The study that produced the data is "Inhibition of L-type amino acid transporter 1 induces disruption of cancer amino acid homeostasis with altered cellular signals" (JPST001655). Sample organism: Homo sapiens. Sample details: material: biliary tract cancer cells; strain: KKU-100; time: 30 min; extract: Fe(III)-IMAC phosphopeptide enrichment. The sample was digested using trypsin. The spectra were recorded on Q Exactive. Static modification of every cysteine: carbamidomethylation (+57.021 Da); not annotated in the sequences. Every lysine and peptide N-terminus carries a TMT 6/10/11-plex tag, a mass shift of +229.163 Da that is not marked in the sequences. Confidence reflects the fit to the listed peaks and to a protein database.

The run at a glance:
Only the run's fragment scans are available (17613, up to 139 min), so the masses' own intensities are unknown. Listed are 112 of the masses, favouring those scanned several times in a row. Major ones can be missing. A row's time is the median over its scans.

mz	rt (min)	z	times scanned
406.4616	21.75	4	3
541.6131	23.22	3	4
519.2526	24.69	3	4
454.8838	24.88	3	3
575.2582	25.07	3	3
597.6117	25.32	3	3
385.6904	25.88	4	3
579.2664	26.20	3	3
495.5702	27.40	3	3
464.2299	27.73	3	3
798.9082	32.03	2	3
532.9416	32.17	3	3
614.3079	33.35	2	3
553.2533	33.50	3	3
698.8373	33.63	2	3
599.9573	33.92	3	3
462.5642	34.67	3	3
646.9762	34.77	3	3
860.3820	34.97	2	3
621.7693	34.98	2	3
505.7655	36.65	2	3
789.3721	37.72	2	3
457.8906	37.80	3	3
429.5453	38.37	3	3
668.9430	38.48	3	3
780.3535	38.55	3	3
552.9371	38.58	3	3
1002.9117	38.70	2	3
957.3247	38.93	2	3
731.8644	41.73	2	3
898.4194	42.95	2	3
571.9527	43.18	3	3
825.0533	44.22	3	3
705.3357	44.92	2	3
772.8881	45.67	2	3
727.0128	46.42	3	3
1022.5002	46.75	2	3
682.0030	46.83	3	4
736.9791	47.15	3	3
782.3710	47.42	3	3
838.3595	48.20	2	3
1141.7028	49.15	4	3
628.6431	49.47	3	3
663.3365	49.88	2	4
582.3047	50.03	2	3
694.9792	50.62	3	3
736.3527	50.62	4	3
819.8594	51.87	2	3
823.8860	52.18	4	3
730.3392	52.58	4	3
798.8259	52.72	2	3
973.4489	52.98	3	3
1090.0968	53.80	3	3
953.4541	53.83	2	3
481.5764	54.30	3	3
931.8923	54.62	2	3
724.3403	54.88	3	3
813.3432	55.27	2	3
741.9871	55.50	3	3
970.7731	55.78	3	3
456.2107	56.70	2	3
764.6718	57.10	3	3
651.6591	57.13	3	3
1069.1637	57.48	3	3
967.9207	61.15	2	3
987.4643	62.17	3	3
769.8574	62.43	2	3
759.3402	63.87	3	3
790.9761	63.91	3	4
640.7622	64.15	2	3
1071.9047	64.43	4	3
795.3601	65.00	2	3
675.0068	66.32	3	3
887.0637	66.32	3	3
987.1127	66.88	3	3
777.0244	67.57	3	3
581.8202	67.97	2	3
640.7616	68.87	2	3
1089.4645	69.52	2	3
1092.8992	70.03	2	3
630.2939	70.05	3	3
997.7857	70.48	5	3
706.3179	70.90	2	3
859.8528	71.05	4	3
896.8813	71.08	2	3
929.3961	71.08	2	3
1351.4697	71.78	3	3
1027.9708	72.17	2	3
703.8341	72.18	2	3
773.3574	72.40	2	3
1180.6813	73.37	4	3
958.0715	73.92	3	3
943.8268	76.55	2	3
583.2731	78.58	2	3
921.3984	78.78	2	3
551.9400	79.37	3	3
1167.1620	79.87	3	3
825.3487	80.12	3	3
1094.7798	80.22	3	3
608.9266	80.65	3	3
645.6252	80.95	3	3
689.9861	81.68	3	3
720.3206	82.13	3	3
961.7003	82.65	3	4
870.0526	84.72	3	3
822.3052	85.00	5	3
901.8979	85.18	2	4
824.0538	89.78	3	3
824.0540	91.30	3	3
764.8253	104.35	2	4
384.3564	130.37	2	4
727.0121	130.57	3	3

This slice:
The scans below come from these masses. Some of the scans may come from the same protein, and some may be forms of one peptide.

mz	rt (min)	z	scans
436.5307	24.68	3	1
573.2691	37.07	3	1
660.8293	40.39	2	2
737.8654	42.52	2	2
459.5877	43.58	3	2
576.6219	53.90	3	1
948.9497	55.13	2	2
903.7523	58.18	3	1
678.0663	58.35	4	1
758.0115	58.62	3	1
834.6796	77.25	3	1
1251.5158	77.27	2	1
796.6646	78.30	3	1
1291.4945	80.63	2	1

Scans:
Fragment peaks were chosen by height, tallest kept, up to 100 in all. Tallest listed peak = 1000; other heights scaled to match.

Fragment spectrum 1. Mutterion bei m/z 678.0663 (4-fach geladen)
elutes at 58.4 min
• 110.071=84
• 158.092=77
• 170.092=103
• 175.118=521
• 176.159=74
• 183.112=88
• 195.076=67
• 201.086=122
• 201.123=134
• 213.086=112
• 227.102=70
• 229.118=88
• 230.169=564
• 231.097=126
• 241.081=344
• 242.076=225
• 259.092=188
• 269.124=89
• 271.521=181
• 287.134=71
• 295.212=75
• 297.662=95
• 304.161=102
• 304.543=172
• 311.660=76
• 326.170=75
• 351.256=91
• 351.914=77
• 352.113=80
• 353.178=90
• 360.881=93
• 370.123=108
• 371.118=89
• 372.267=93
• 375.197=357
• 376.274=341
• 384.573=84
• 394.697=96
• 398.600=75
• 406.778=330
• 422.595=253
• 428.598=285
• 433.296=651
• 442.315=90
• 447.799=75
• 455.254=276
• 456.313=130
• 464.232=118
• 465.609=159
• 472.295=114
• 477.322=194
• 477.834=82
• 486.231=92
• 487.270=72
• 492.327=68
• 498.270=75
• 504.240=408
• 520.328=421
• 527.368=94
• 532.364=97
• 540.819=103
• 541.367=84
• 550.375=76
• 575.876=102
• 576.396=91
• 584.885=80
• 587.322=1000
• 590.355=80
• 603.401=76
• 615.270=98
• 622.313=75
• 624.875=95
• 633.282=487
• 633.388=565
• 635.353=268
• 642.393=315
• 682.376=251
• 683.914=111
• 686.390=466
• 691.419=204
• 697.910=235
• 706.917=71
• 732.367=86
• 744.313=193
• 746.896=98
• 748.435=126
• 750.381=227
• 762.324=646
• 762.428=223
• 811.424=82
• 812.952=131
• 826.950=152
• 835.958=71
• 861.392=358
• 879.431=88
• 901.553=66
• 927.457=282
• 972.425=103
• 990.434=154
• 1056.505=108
Hits:
1. KRS(+79.97)VAVS(+79.97)DEEEVEEEAER (confident, 99%)
Marked peaks: y1-NH3 (158.092); y1 (175.118); intact tag (230.169); y2-NH3 (287.134); y2 (304.161); b5+++ (360.881); b2++ (372.267); y3 (375.197); b3-H3PO4++ (406.778); b4-H3PO4++ (456.313); y4-H2O (486.231); y4 (504.240); b5++ (540.819); b6-H3PO4++ (541.367); b6++ (590.355); y5-H2O (615.270); y5 (633.282); b8-H3PO4++ (682.376); y6-H2O (744.313); b9-H3PO4++ (746.896); y6 (762.324); b10-H3PO4++ (811.424); y7 (861.392); y8-H2O (972.425); y8 (990.434)

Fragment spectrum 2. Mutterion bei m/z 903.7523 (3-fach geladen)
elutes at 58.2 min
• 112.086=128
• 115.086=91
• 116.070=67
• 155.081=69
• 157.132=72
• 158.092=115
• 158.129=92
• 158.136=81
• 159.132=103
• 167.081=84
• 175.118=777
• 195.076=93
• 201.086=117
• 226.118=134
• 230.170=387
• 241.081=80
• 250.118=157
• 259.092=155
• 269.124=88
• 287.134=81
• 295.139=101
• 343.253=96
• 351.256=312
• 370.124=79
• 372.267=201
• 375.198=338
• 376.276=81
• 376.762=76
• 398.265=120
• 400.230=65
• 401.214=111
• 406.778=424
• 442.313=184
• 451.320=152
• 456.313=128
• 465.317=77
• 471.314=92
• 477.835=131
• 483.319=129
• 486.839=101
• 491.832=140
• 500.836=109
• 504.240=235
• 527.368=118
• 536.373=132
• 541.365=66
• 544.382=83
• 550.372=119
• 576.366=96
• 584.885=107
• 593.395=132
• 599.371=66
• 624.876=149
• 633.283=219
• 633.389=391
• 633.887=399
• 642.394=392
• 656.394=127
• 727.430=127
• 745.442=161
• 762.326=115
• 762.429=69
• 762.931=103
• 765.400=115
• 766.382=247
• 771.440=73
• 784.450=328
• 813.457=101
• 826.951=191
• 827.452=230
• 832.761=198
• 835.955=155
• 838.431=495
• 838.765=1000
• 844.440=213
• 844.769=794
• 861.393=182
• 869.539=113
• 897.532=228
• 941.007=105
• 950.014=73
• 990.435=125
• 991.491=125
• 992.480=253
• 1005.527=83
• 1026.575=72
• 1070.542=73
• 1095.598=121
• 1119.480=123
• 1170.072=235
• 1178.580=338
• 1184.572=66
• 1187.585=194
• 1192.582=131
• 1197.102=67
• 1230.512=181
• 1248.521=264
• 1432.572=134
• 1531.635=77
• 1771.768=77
Same neutral mass as scan 1, at another charge and at about the same time. Recurring here: that scan's b2++, y1, y3, y4, y5, y6, y7 and y8.
Hits:
1. KRS(+79.97)VAVS(+79.97)DEEEVEEEAER (confident, 99%)
Marked peaks: immonium R-NH3 (112.086); y1-NH3 (158.092); y1 (175.118); intact tag (230.170); y2-NH3 (287.134); b2++ (372.267); y3 (375.198); b3-H3PO4++ (406.778); b4-H3PO4++ (456.313); b5-H3PO4++ (491.832); y4 (504.240); b6-H3PO4++ (541.365); y5 (633.283); y6 (762.326); y7 (861.393); y8 (990.435); y9 (1119.480); y10-H2O (1230.512); y10 (1248.521); y12-H3PO4 (1432.572); y13-H3PO4 (1531.635)

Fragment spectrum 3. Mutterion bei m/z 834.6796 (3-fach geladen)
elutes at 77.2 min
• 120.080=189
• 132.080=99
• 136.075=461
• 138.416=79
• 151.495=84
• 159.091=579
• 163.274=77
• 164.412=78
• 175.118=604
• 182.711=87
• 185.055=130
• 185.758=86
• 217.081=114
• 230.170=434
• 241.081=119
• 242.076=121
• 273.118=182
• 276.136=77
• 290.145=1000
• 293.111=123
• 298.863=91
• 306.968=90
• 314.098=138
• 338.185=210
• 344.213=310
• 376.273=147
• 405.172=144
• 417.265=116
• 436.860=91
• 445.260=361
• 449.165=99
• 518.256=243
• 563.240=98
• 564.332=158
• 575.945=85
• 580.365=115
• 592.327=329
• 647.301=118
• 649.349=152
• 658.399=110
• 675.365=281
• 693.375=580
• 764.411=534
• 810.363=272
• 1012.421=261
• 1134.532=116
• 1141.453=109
Hits:
1. NTFTAWS(+79.97)DEESDYEIDDR (confident, 98%)
Marked peaks: immonium F (120.080); immonium Y (136.075); immonium W (159.091); y1 (175.118); int. ES (217.081); intact tag (230.170); y2-NH3 (273.118); y2 (290.145); int. YE (293.111); b1 (344.213); y3 (405.172); a2 (417.265); b2 (445.260); y4 (518.256); a3 (564.332); b3 (592.327); y5 (647.301); b4-H2O (675.365); b4 (693.375); b5 (764.411); y6 (810.363); y8 (1012.421); b8-H3PO4 (1134.532); y9 (1141.453)

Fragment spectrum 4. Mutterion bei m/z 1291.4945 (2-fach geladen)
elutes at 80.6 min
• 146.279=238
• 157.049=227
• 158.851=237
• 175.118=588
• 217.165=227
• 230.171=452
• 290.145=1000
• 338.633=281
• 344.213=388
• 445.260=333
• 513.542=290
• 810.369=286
Hits:
1. NTFT(+79.97)AWSDEES(+79.97)DYEIDDR (tentative, 40%)
2. NTFT(+79.97)AWS(+79.97)DEESDYEIDDR (doubtful, 30%)
3. NTFTAWS(+79.97)DEES(+79.97)DYEIDDR (doubtful, 15%)
Marked peaks (top candidate): y1 (175.118); intact tag (230.171); y2 (290.145); b1 (344.213); b2 (445.260); y6 (810.369)

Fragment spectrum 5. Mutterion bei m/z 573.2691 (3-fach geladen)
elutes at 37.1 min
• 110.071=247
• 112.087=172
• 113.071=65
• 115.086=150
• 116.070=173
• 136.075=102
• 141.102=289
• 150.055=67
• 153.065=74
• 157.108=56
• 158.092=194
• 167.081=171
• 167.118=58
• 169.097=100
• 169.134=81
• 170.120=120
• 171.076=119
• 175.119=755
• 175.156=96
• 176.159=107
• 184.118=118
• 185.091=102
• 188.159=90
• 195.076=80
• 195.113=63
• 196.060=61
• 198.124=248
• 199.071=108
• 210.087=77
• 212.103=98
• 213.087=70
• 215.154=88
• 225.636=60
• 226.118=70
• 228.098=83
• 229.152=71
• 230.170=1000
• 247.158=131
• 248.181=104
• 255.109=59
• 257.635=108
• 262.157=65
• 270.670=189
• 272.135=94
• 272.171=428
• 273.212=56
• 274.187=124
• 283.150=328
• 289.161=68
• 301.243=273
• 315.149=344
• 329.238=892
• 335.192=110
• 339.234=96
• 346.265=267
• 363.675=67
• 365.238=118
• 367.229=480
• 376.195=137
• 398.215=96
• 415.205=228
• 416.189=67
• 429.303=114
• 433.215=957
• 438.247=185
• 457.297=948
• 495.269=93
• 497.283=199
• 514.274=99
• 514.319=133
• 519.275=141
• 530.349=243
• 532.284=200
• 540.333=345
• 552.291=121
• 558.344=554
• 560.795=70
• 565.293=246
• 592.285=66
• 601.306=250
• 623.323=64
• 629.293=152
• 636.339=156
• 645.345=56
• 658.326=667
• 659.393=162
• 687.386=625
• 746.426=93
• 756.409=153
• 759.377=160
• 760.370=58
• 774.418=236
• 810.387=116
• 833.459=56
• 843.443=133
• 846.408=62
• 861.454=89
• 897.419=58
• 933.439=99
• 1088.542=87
Hits:
1. VQTESSTGS(+79.97)VGSNR (confident, 99%)
Marked peaks: immonium R-NH3 (112.087); y1-H2O (157.108); y1-NH3 (158.092); y1 (175.119); intact tag (230.170); y2-NH3 (272.135); y2 (289.161); a1 (301.243); b1 (329.238); y3 (376.195); y4-H2O (415.205); y4-NH3 (416.189); a2 (429.303); y4 (433.215); b2 (457.297); y5-H2O (514.274); a3 (530.349); y5 (532.284); b3-H2O (540.333); b3 (558.344); y6-H3PO4 (601.306); y7-H3PO4 (658.326); a4 (659.393); b4 (687.386); a5 (746.426); b5-H2O (756.409); y8-H3PO4 (759.377); b5 (774.418); a6 (833.459); b6-H2O (843.443); y9-H3PO4 (846.408); b6 (861.454); y10-H3PO4 (933.439); b9-H3PO4 (1088.542)

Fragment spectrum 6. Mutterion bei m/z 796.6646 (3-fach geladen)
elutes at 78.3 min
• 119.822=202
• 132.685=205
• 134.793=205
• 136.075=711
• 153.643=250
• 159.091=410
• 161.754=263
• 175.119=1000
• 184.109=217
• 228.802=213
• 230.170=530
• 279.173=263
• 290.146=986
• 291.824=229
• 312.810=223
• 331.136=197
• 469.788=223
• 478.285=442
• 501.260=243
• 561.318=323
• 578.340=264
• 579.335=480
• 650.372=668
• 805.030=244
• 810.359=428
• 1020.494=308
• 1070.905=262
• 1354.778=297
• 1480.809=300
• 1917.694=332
Relative to scan 3, the neutral mass is about 114.05 Da lighter. Recurring here: scan 3's y1, y2 and y6. Moved by the same mass: that scan's b3 to 478.285 (b2 here), b4 to 579.335 (b3 here), b5 to 650.372 (b4 here).
Hits:
1. TFTAWS(+79.97)DEESDYEIDDR (tentative, 55%)
2. TFTAWSDEES(+79.97)DYEIDDR (doubtful, 30%)
Marked peaks (top candidate): immonium Y (136.075); immonium W (159.091); y1 (175.119); intact tag (230.170); y2 (290.146); b2 (478.285); b3-H2O (561.318); b3 (579.335); b4 (650.372); y6 (810.359); b7-H3PO4 (1020.494)

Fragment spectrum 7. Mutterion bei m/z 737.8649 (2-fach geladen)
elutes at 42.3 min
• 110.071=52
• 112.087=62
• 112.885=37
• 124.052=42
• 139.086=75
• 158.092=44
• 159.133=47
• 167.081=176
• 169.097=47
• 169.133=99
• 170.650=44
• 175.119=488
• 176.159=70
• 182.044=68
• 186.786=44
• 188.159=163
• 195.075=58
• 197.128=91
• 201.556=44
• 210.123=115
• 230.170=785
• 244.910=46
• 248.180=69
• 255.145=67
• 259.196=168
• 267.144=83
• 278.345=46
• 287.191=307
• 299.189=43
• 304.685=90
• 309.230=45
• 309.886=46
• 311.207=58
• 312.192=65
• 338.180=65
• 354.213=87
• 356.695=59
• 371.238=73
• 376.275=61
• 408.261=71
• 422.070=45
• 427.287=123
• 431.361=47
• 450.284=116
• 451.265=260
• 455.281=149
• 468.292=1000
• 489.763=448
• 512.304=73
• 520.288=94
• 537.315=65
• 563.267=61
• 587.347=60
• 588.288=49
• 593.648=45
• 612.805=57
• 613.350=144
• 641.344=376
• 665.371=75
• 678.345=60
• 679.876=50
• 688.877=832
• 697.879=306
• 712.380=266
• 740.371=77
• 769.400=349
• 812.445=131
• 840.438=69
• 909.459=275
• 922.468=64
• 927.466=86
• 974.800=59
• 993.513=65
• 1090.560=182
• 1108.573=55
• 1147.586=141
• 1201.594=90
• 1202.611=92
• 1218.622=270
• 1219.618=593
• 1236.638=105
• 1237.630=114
Hits:
1. GPAGEAGAS(+79.97)PPVR (confident, 99%)
Marked peaks: immonium R-NH3 (112.087); y1-NH3 (158.092); int. PA (169.097); int. PV-CO (169.133); y1 (175.119); int. PV (197.128); intact tag (230.170); a1 (259.196); b1 (287.191); y3-NH3 (354.213); y3 (371.238); a3 (427.287); y4-H2O (450.284); y4-NH3 (451.265); b3 (455.281); y4 (468.292); b4 (512.304); y5-H3PO4 (537.315); a5 (613.350); b5 (641.344); y7-H3PO4 (665.371); parent-H3PO4++ (688.877); b6 (712.380); b7 (769.400); a8 (812.445); b8 (840.438); b9-H3PO4 (909.459); y10-H3PO4 (922.468); y11-H3PO4 (993.513); y12-H3PO4 (1090.560)

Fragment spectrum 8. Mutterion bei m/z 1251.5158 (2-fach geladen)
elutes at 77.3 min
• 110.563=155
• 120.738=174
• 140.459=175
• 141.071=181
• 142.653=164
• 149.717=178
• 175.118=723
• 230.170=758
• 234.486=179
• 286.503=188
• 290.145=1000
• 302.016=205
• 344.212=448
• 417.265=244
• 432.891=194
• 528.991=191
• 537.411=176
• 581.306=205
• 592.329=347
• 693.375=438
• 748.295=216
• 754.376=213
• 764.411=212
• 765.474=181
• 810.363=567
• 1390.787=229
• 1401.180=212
Same neutral mass as scan 3, in a different charge state and at about the same time. Recurring here: that scan's b1, b3, b4, b5, y1, y2 and y6.
Hits:
1. NTFTAWS(+79.97)DEESDYEIDDR (tentative, 60%)
2. NTFTAWSDEES(+79.97)DYEIDDR (doubtful, 30%)
Marked peaks (top candidate): y1 (175.118); intact tag (230.170); y2 (290.145); b1 (344.212); a2 (417.265); b3 (592.329); b4 (693.375); b5 (764.411); y6 (810.363)

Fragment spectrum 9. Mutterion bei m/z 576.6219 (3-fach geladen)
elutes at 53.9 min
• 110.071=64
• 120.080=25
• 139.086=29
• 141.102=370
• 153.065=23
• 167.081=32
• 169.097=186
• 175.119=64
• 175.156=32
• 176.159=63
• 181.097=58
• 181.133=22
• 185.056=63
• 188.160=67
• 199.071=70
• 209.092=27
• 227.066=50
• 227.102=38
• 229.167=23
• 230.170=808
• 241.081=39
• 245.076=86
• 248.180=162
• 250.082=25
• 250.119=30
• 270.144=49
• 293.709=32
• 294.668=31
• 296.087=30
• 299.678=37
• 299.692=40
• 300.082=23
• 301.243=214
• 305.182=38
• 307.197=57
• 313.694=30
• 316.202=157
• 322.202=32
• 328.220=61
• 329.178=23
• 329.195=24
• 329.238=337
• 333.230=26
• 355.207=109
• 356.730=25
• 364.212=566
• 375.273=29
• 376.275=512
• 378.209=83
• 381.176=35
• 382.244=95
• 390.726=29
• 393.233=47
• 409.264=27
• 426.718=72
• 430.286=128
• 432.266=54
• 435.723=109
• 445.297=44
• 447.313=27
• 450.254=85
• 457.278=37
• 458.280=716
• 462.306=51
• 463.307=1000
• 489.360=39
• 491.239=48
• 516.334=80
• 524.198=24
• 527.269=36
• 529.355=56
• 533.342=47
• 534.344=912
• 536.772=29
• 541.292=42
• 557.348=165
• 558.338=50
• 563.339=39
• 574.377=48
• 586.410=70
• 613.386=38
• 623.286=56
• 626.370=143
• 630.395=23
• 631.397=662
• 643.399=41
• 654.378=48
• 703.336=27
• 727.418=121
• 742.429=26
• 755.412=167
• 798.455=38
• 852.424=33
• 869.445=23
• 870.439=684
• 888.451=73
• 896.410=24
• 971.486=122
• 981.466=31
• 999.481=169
Hits:
1. VEVS(+79.97)EDEPASK (confident, 99%)
Marked peaks: int. PA-CO (141.102); int. PA (169.097); int. EP-H2O (209.092); int. ED-H2O (227.066); int. EP (227.102); intact tag (230.170); int. ED (245.076); a1 (301.243); y4-H2O++ (307.197); y4++ (316.202); b1 (329.238); y1 (376.275); a2 (430.286); y2-H2O (445.297); b2 (458.280); y2 (463.307); y3-H2O (516.334); a3 (529.355); y3 (534.344); b3 (557.348); y4-H2O (613.386); b4-H3PO4 (626.370); y4 (631.397); y5-H2O (742.429); b5-H3PO4 (755.412); b6-H3PO4 (870.439); b7-H3PO4 (999.481)

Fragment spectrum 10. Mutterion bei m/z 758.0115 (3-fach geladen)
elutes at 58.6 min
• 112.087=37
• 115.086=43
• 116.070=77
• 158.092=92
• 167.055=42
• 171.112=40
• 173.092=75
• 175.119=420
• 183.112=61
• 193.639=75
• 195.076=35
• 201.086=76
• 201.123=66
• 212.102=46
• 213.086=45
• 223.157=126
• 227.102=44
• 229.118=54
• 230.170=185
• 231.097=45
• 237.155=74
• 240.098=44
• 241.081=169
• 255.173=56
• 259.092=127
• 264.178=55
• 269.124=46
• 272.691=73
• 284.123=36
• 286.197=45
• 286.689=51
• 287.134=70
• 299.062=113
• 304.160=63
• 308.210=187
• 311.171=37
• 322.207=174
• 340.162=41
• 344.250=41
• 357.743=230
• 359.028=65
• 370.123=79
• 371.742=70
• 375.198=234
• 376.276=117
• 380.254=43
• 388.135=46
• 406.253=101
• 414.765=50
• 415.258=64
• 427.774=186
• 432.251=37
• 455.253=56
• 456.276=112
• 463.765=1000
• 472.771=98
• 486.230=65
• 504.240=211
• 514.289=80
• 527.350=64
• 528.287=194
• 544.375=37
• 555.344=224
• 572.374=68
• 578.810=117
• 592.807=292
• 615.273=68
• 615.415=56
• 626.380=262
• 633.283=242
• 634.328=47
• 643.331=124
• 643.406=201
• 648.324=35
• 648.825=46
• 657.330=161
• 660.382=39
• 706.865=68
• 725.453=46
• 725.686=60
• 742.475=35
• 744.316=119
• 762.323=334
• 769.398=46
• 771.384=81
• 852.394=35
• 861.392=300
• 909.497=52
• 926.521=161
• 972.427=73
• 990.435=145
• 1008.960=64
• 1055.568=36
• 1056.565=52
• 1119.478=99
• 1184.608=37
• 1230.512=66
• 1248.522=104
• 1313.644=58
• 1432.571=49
Compared with scan 2, this peptide measures about 437.22 Da lighter. The peaks in common include scan 2's y3, y4, y5, y6, y7, y8, y9 and y10.
Hits:
1. RSVAVS(+79.97)DEEEVEEEAER (confident, 99%)
Marked peaks: immonium R-NH3 (112.087); y1-NH3 (158.092); int. VA (171.112); int. EA-CO (173.092); y1 (175.119); b1++ (193.639); int. EA (201.086); int. EV-CO (201.123); int. EV (229.118); intact tag (230.170); int. EE-CO (231.097); b2++ (237.155); int. EE-H2O (241.081); int. EE (259.092); b3++ (286.689); y2-NH3 (287.134); y2 (304.160); b4++ (322.207); int. EEE-H2O (370.123); b5++ (371.742); y3 (375.198); int. EEE (388.135); b6-H3PO4++ (406.253); b2-NH3 (456.276); b7-H3PO4++ (463.765); y4-H2O (486.230); y4 (504.240); b8-H3PO4++ (528.287); a3 (544.375); b3-NH3 (555.344); b3 (572.374); b9-H3PO4++ (592.807); y5-H2O (615.273); a4 (615.415); b4-NH3 (626.380); y5 (633.283); b4 (643.406); b10-H3PO4++ (657.330); b11-H3PO4++ (706.865); b5-NH3 (725.453); b5 (742.475); y6-H2O (744.316); y6 (762.323); b12-H3PO4++ (771.384); y7 (861.392); b7-H3PO4 (926.521); y8-H2O (972.427); y8 (990.435); b8-H3PO4 (1055.568); y9 (1119.478); b9-H3PO4 (1184.608); y10-H2O (1230.512); y10 (1248.522); b10-H3PO4 (1313.644); y12-H3PO4 (1432.571)

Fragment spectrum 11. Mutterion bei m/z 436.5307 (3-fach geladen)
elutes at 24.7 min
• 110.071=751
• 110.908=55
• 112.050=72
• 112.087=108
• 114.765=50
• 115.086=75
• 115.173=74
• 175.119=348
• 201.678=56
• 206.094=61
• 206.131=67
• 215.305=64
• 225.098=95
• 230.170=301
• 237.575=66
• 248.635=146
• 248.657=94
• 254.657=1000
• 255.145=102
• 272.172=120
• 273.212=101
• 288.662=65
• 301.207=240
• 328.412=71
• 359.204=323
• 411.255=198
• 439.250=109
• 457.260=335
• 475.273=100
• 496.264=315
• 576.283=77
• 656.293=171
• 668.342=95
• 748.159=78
Hits:
1. ASS(+79.97)PCHSPR (leaning, 75%)
2. AS(+79.97)SPCHSPR (doubtful, 25%)
Marked peaks (top candidate): immonium H (110.071); immonium R-NH3 (112.087); y1 (175.119); int. HS (225.098); intact tag (230.170); y4++ (248.635); y2-NH3 (255.145); y2 (272.172); a1 (273.212); b1 (301.207); y3 (359.204); b3-H3PO4 (457.260); y4 (496.264); y5 (656.293)

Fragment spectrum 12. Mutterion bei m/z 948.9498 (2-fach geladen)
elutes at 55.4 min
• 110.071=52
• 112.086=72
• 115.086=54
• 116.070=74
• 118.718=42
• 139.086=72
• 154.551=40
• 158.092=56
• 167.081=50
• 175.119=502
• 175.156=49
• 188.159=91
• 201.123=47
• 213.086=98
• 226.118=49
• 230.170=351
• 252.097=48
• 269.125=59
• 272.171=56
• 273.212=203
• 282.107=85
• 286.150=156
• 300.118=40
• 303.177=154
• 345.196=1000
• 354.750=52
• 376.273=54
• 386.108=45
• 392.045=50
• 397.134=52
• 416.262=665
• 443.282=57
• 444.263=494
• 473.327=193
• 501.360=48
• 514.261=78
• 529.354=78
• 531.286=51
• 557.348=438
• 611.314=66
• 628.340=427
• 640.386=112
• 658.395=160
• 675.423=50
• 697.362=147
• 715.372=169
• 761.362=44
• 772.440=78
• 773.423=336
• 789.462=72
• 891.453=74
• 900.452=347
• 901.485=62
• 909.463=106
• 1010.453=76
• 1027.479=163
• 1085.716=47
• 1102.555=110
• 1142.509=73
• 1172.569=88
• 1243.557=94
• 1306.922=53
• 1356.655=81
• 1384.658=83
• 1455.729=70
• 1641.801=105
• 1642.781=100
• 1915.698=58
Hits: no confident match

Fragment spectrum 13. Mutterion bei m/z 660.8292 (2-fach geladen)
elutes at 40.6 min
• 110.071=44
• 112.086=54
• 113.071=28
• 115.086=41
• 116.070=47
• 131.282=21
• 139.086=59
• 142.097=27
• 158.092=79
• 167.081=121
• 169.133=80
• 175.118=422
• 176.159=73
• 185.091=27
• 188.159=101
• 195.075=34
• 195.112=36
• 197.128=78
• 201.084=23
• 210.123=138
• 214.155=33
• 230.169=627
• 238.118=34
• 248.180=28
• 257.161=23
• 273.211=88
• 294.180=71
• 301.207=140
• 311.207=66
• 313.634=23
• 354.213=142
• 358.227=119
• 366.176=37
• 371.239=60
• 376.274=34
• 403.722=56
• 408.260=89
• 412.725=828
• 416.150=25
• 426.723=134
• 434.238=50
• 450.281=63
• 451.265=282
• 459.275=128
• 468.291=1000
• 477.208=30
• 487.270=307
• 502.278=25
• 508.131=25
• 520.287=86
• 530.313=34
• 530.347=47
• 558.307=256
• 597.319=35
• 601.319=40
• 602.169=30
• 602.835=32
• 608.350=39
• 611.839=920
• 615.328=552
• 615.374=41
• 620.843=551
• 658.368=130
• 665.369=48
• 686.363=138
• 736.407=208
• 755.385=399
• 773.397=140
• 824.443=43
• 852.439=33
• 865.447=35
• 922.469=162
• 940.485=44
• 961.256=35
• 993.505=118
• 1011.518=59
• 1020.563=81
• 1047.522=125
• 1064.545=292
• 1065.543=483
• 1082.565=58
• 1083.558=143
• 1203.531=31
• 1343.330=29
Compared with scan 7, the neutral mass is about 154.07 Da lighter. Recurring here: that scan's y1, y3 and y4. Shifted by that mass: that scan's b3 to 301.207 (b1 here), b4 to 358.227 (b2 here), b5 to 487.270 (b3 here), b6 to 558.307 (b4 here), b7 to 615.328 (b5 here).
Hits:
1. AGEAGAS(+79.97)PPVR (confident, 99%)
Marked peaks: immonium R-NH3 (112.086); y1-NH3 (158.092); int. PV-CO (169.133); y1 (175.118); int. PP (195.112); int. PV (197.128); intact tag (230.169); y2-NH3 (257.161); a1 (273.211); int. PPV (294.180); b1 (301.207); y3-NH3 (354.213); b2 (358.227); y3 (371.239); y4-H2O (450.281); y4-NH3 (451.265); a3 (459.275); y4 (468.291); b3 (487.270); a4 (530.313); b4 (558.307); b5-H2O (597.319); y6-H3PO4 (608.350); parent-H3PO4++ (611.839); b5 (615.328); a6 (658.368); y7-H3PO4 (665.369); b6 (686.363); y8-H3PO4 (736.407); b7-H3PO4 (755.385); b8-H3PO4 (852.439); y9-H3PO4 (865.447); y10-H3PO4 (922.469)

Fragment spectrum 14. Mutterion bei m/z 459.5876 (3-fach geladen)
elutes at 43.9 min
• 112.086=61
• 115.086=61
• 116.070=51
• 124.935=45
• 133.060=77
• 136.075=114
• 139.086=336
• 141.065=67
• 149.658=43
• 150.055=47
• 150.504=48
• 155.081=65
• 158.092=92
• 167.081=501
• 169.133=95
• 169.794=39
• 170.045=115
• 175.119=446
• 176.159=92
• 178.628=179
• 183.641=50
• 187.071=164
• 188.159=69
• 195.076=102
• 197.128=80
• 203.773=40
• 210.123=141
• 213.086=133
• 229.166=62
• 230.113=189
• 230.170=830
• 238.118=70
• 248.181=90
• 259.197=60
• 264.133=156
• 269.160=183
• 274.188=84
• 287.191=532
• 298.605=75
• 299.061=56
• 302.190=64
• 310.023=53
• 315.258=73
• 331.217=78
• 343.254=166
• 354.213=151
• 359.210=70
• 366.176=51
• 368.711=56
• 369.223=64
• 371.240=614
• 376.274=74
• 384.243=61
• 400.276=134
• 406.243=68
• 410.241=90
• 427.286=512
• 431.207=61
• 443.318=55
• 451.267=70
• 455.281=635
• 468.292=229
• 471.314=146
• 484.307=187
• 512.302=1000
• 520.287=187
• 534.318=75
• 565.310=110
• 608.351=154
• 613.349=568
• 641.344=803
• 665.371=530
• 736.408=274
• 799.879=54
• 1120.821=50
Against scan 7, the neutral mass is about 97.97 Da lighter. Shared peaks include scan 7's b1, b3, b4, b5, y1, y3 and y4.
Hits:
1. GPAGEAGAS(-18.01)PPVR (fairly confident, 90%)
Marked peaks: immonium R-NH3 (112.086); int. S(-18.01)P-CO (139.086); int. AS(-18.01) (141.065); y1-NH3 (158.092); int. S(-18.01)P (167.081); int. PV-CO (169.133); y1 (175.119); int. GE (187.071); int. PV (197.128); intact tag (230.170); int. AS(-18.01)P (238.118); a1 (259.197); int. S(-18.01)PP (264.133); y5++ (269.160); y2 (274.188); b1 (287.191); y3-NH3 (354.213); y8++ (368.711); y3 (371.240); b2 (384.243); a3 (427.286); y4-NH3 (451.267); b3 (455.281); y4 (468.292); a4 (484.307); b4 (512.302); y5-NH3 (520.287); y6 (608.351); a5 (613.349); b5 (641.344); y7 (665.371); y8 (736.408)

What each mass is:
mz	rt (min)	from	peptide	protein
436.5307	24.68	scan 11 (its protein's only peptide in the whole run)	ASS(+79.97)PCHSPR (site uncertain)	KIF18B (rests on one peptide)
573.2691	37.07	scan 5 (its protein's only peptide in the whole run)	VQTESSTGS(+79.97)VGSNR	PELO (rests on one peptide)
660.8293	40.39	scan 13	AGEAGAS(+79.97)PPVR	SNTB2
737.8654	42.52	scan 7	GPAGEAGAS(+79.97)PPVR	SNTB2
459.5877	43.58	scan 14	GPAGEAGAS(-18.01)PPVR	SNTB2
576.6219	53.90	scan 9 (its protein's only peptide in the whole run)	VEVS(+79.97)EDEPASK	SURF6 (rests on one peptide)
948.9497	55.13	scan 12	not assigned	-
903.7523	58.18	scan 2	KRS(+79.97)VAVS(+79.97)DEEEVEEEAER	MORC2
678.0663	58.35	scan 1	KRS(+79.97)VAVS(+79.97)DEEEVEEEAER	MORC2
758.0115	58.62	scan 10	RSVAVS(+79.97)DEEEVEEEAER	MORC2
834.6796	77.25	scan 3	NTFTAWS(+79.97)DEESDYEIDDR	LARP1
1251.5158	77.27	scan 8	NTFTAWS(+79.97)DEESDYEIDDR (site uncertain)	LARP1
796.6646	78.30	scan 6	TFTAWS(+79.97)DEESDYEIDDR (site uncertain)	LARP1
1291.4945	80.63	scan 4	NTFT(+79.97)AWSDEES(+79.97)DYEIDDR (only a guess)	LARP1, if the peptide is right

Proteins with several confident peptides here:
- Scans 1, 2 and 10: 2 peptides of ATPase MORC2 (MORC2, Q9Y6X9). These scans cover residues 737-754 of its 1032 residues.
- Scans 3, 6 and 8: 2 peptides of La-related protein 1 (LARP1, Q6PKG0). These scans cover residues 621-638 of its 1096 residues. Scan 4 may belong here too.
- Scans 7, 13 and 14: 2 peptides of Beta-2-syntrophin (SNTB2, Q13425). These scans cover residues 102-114 of its 540 residues.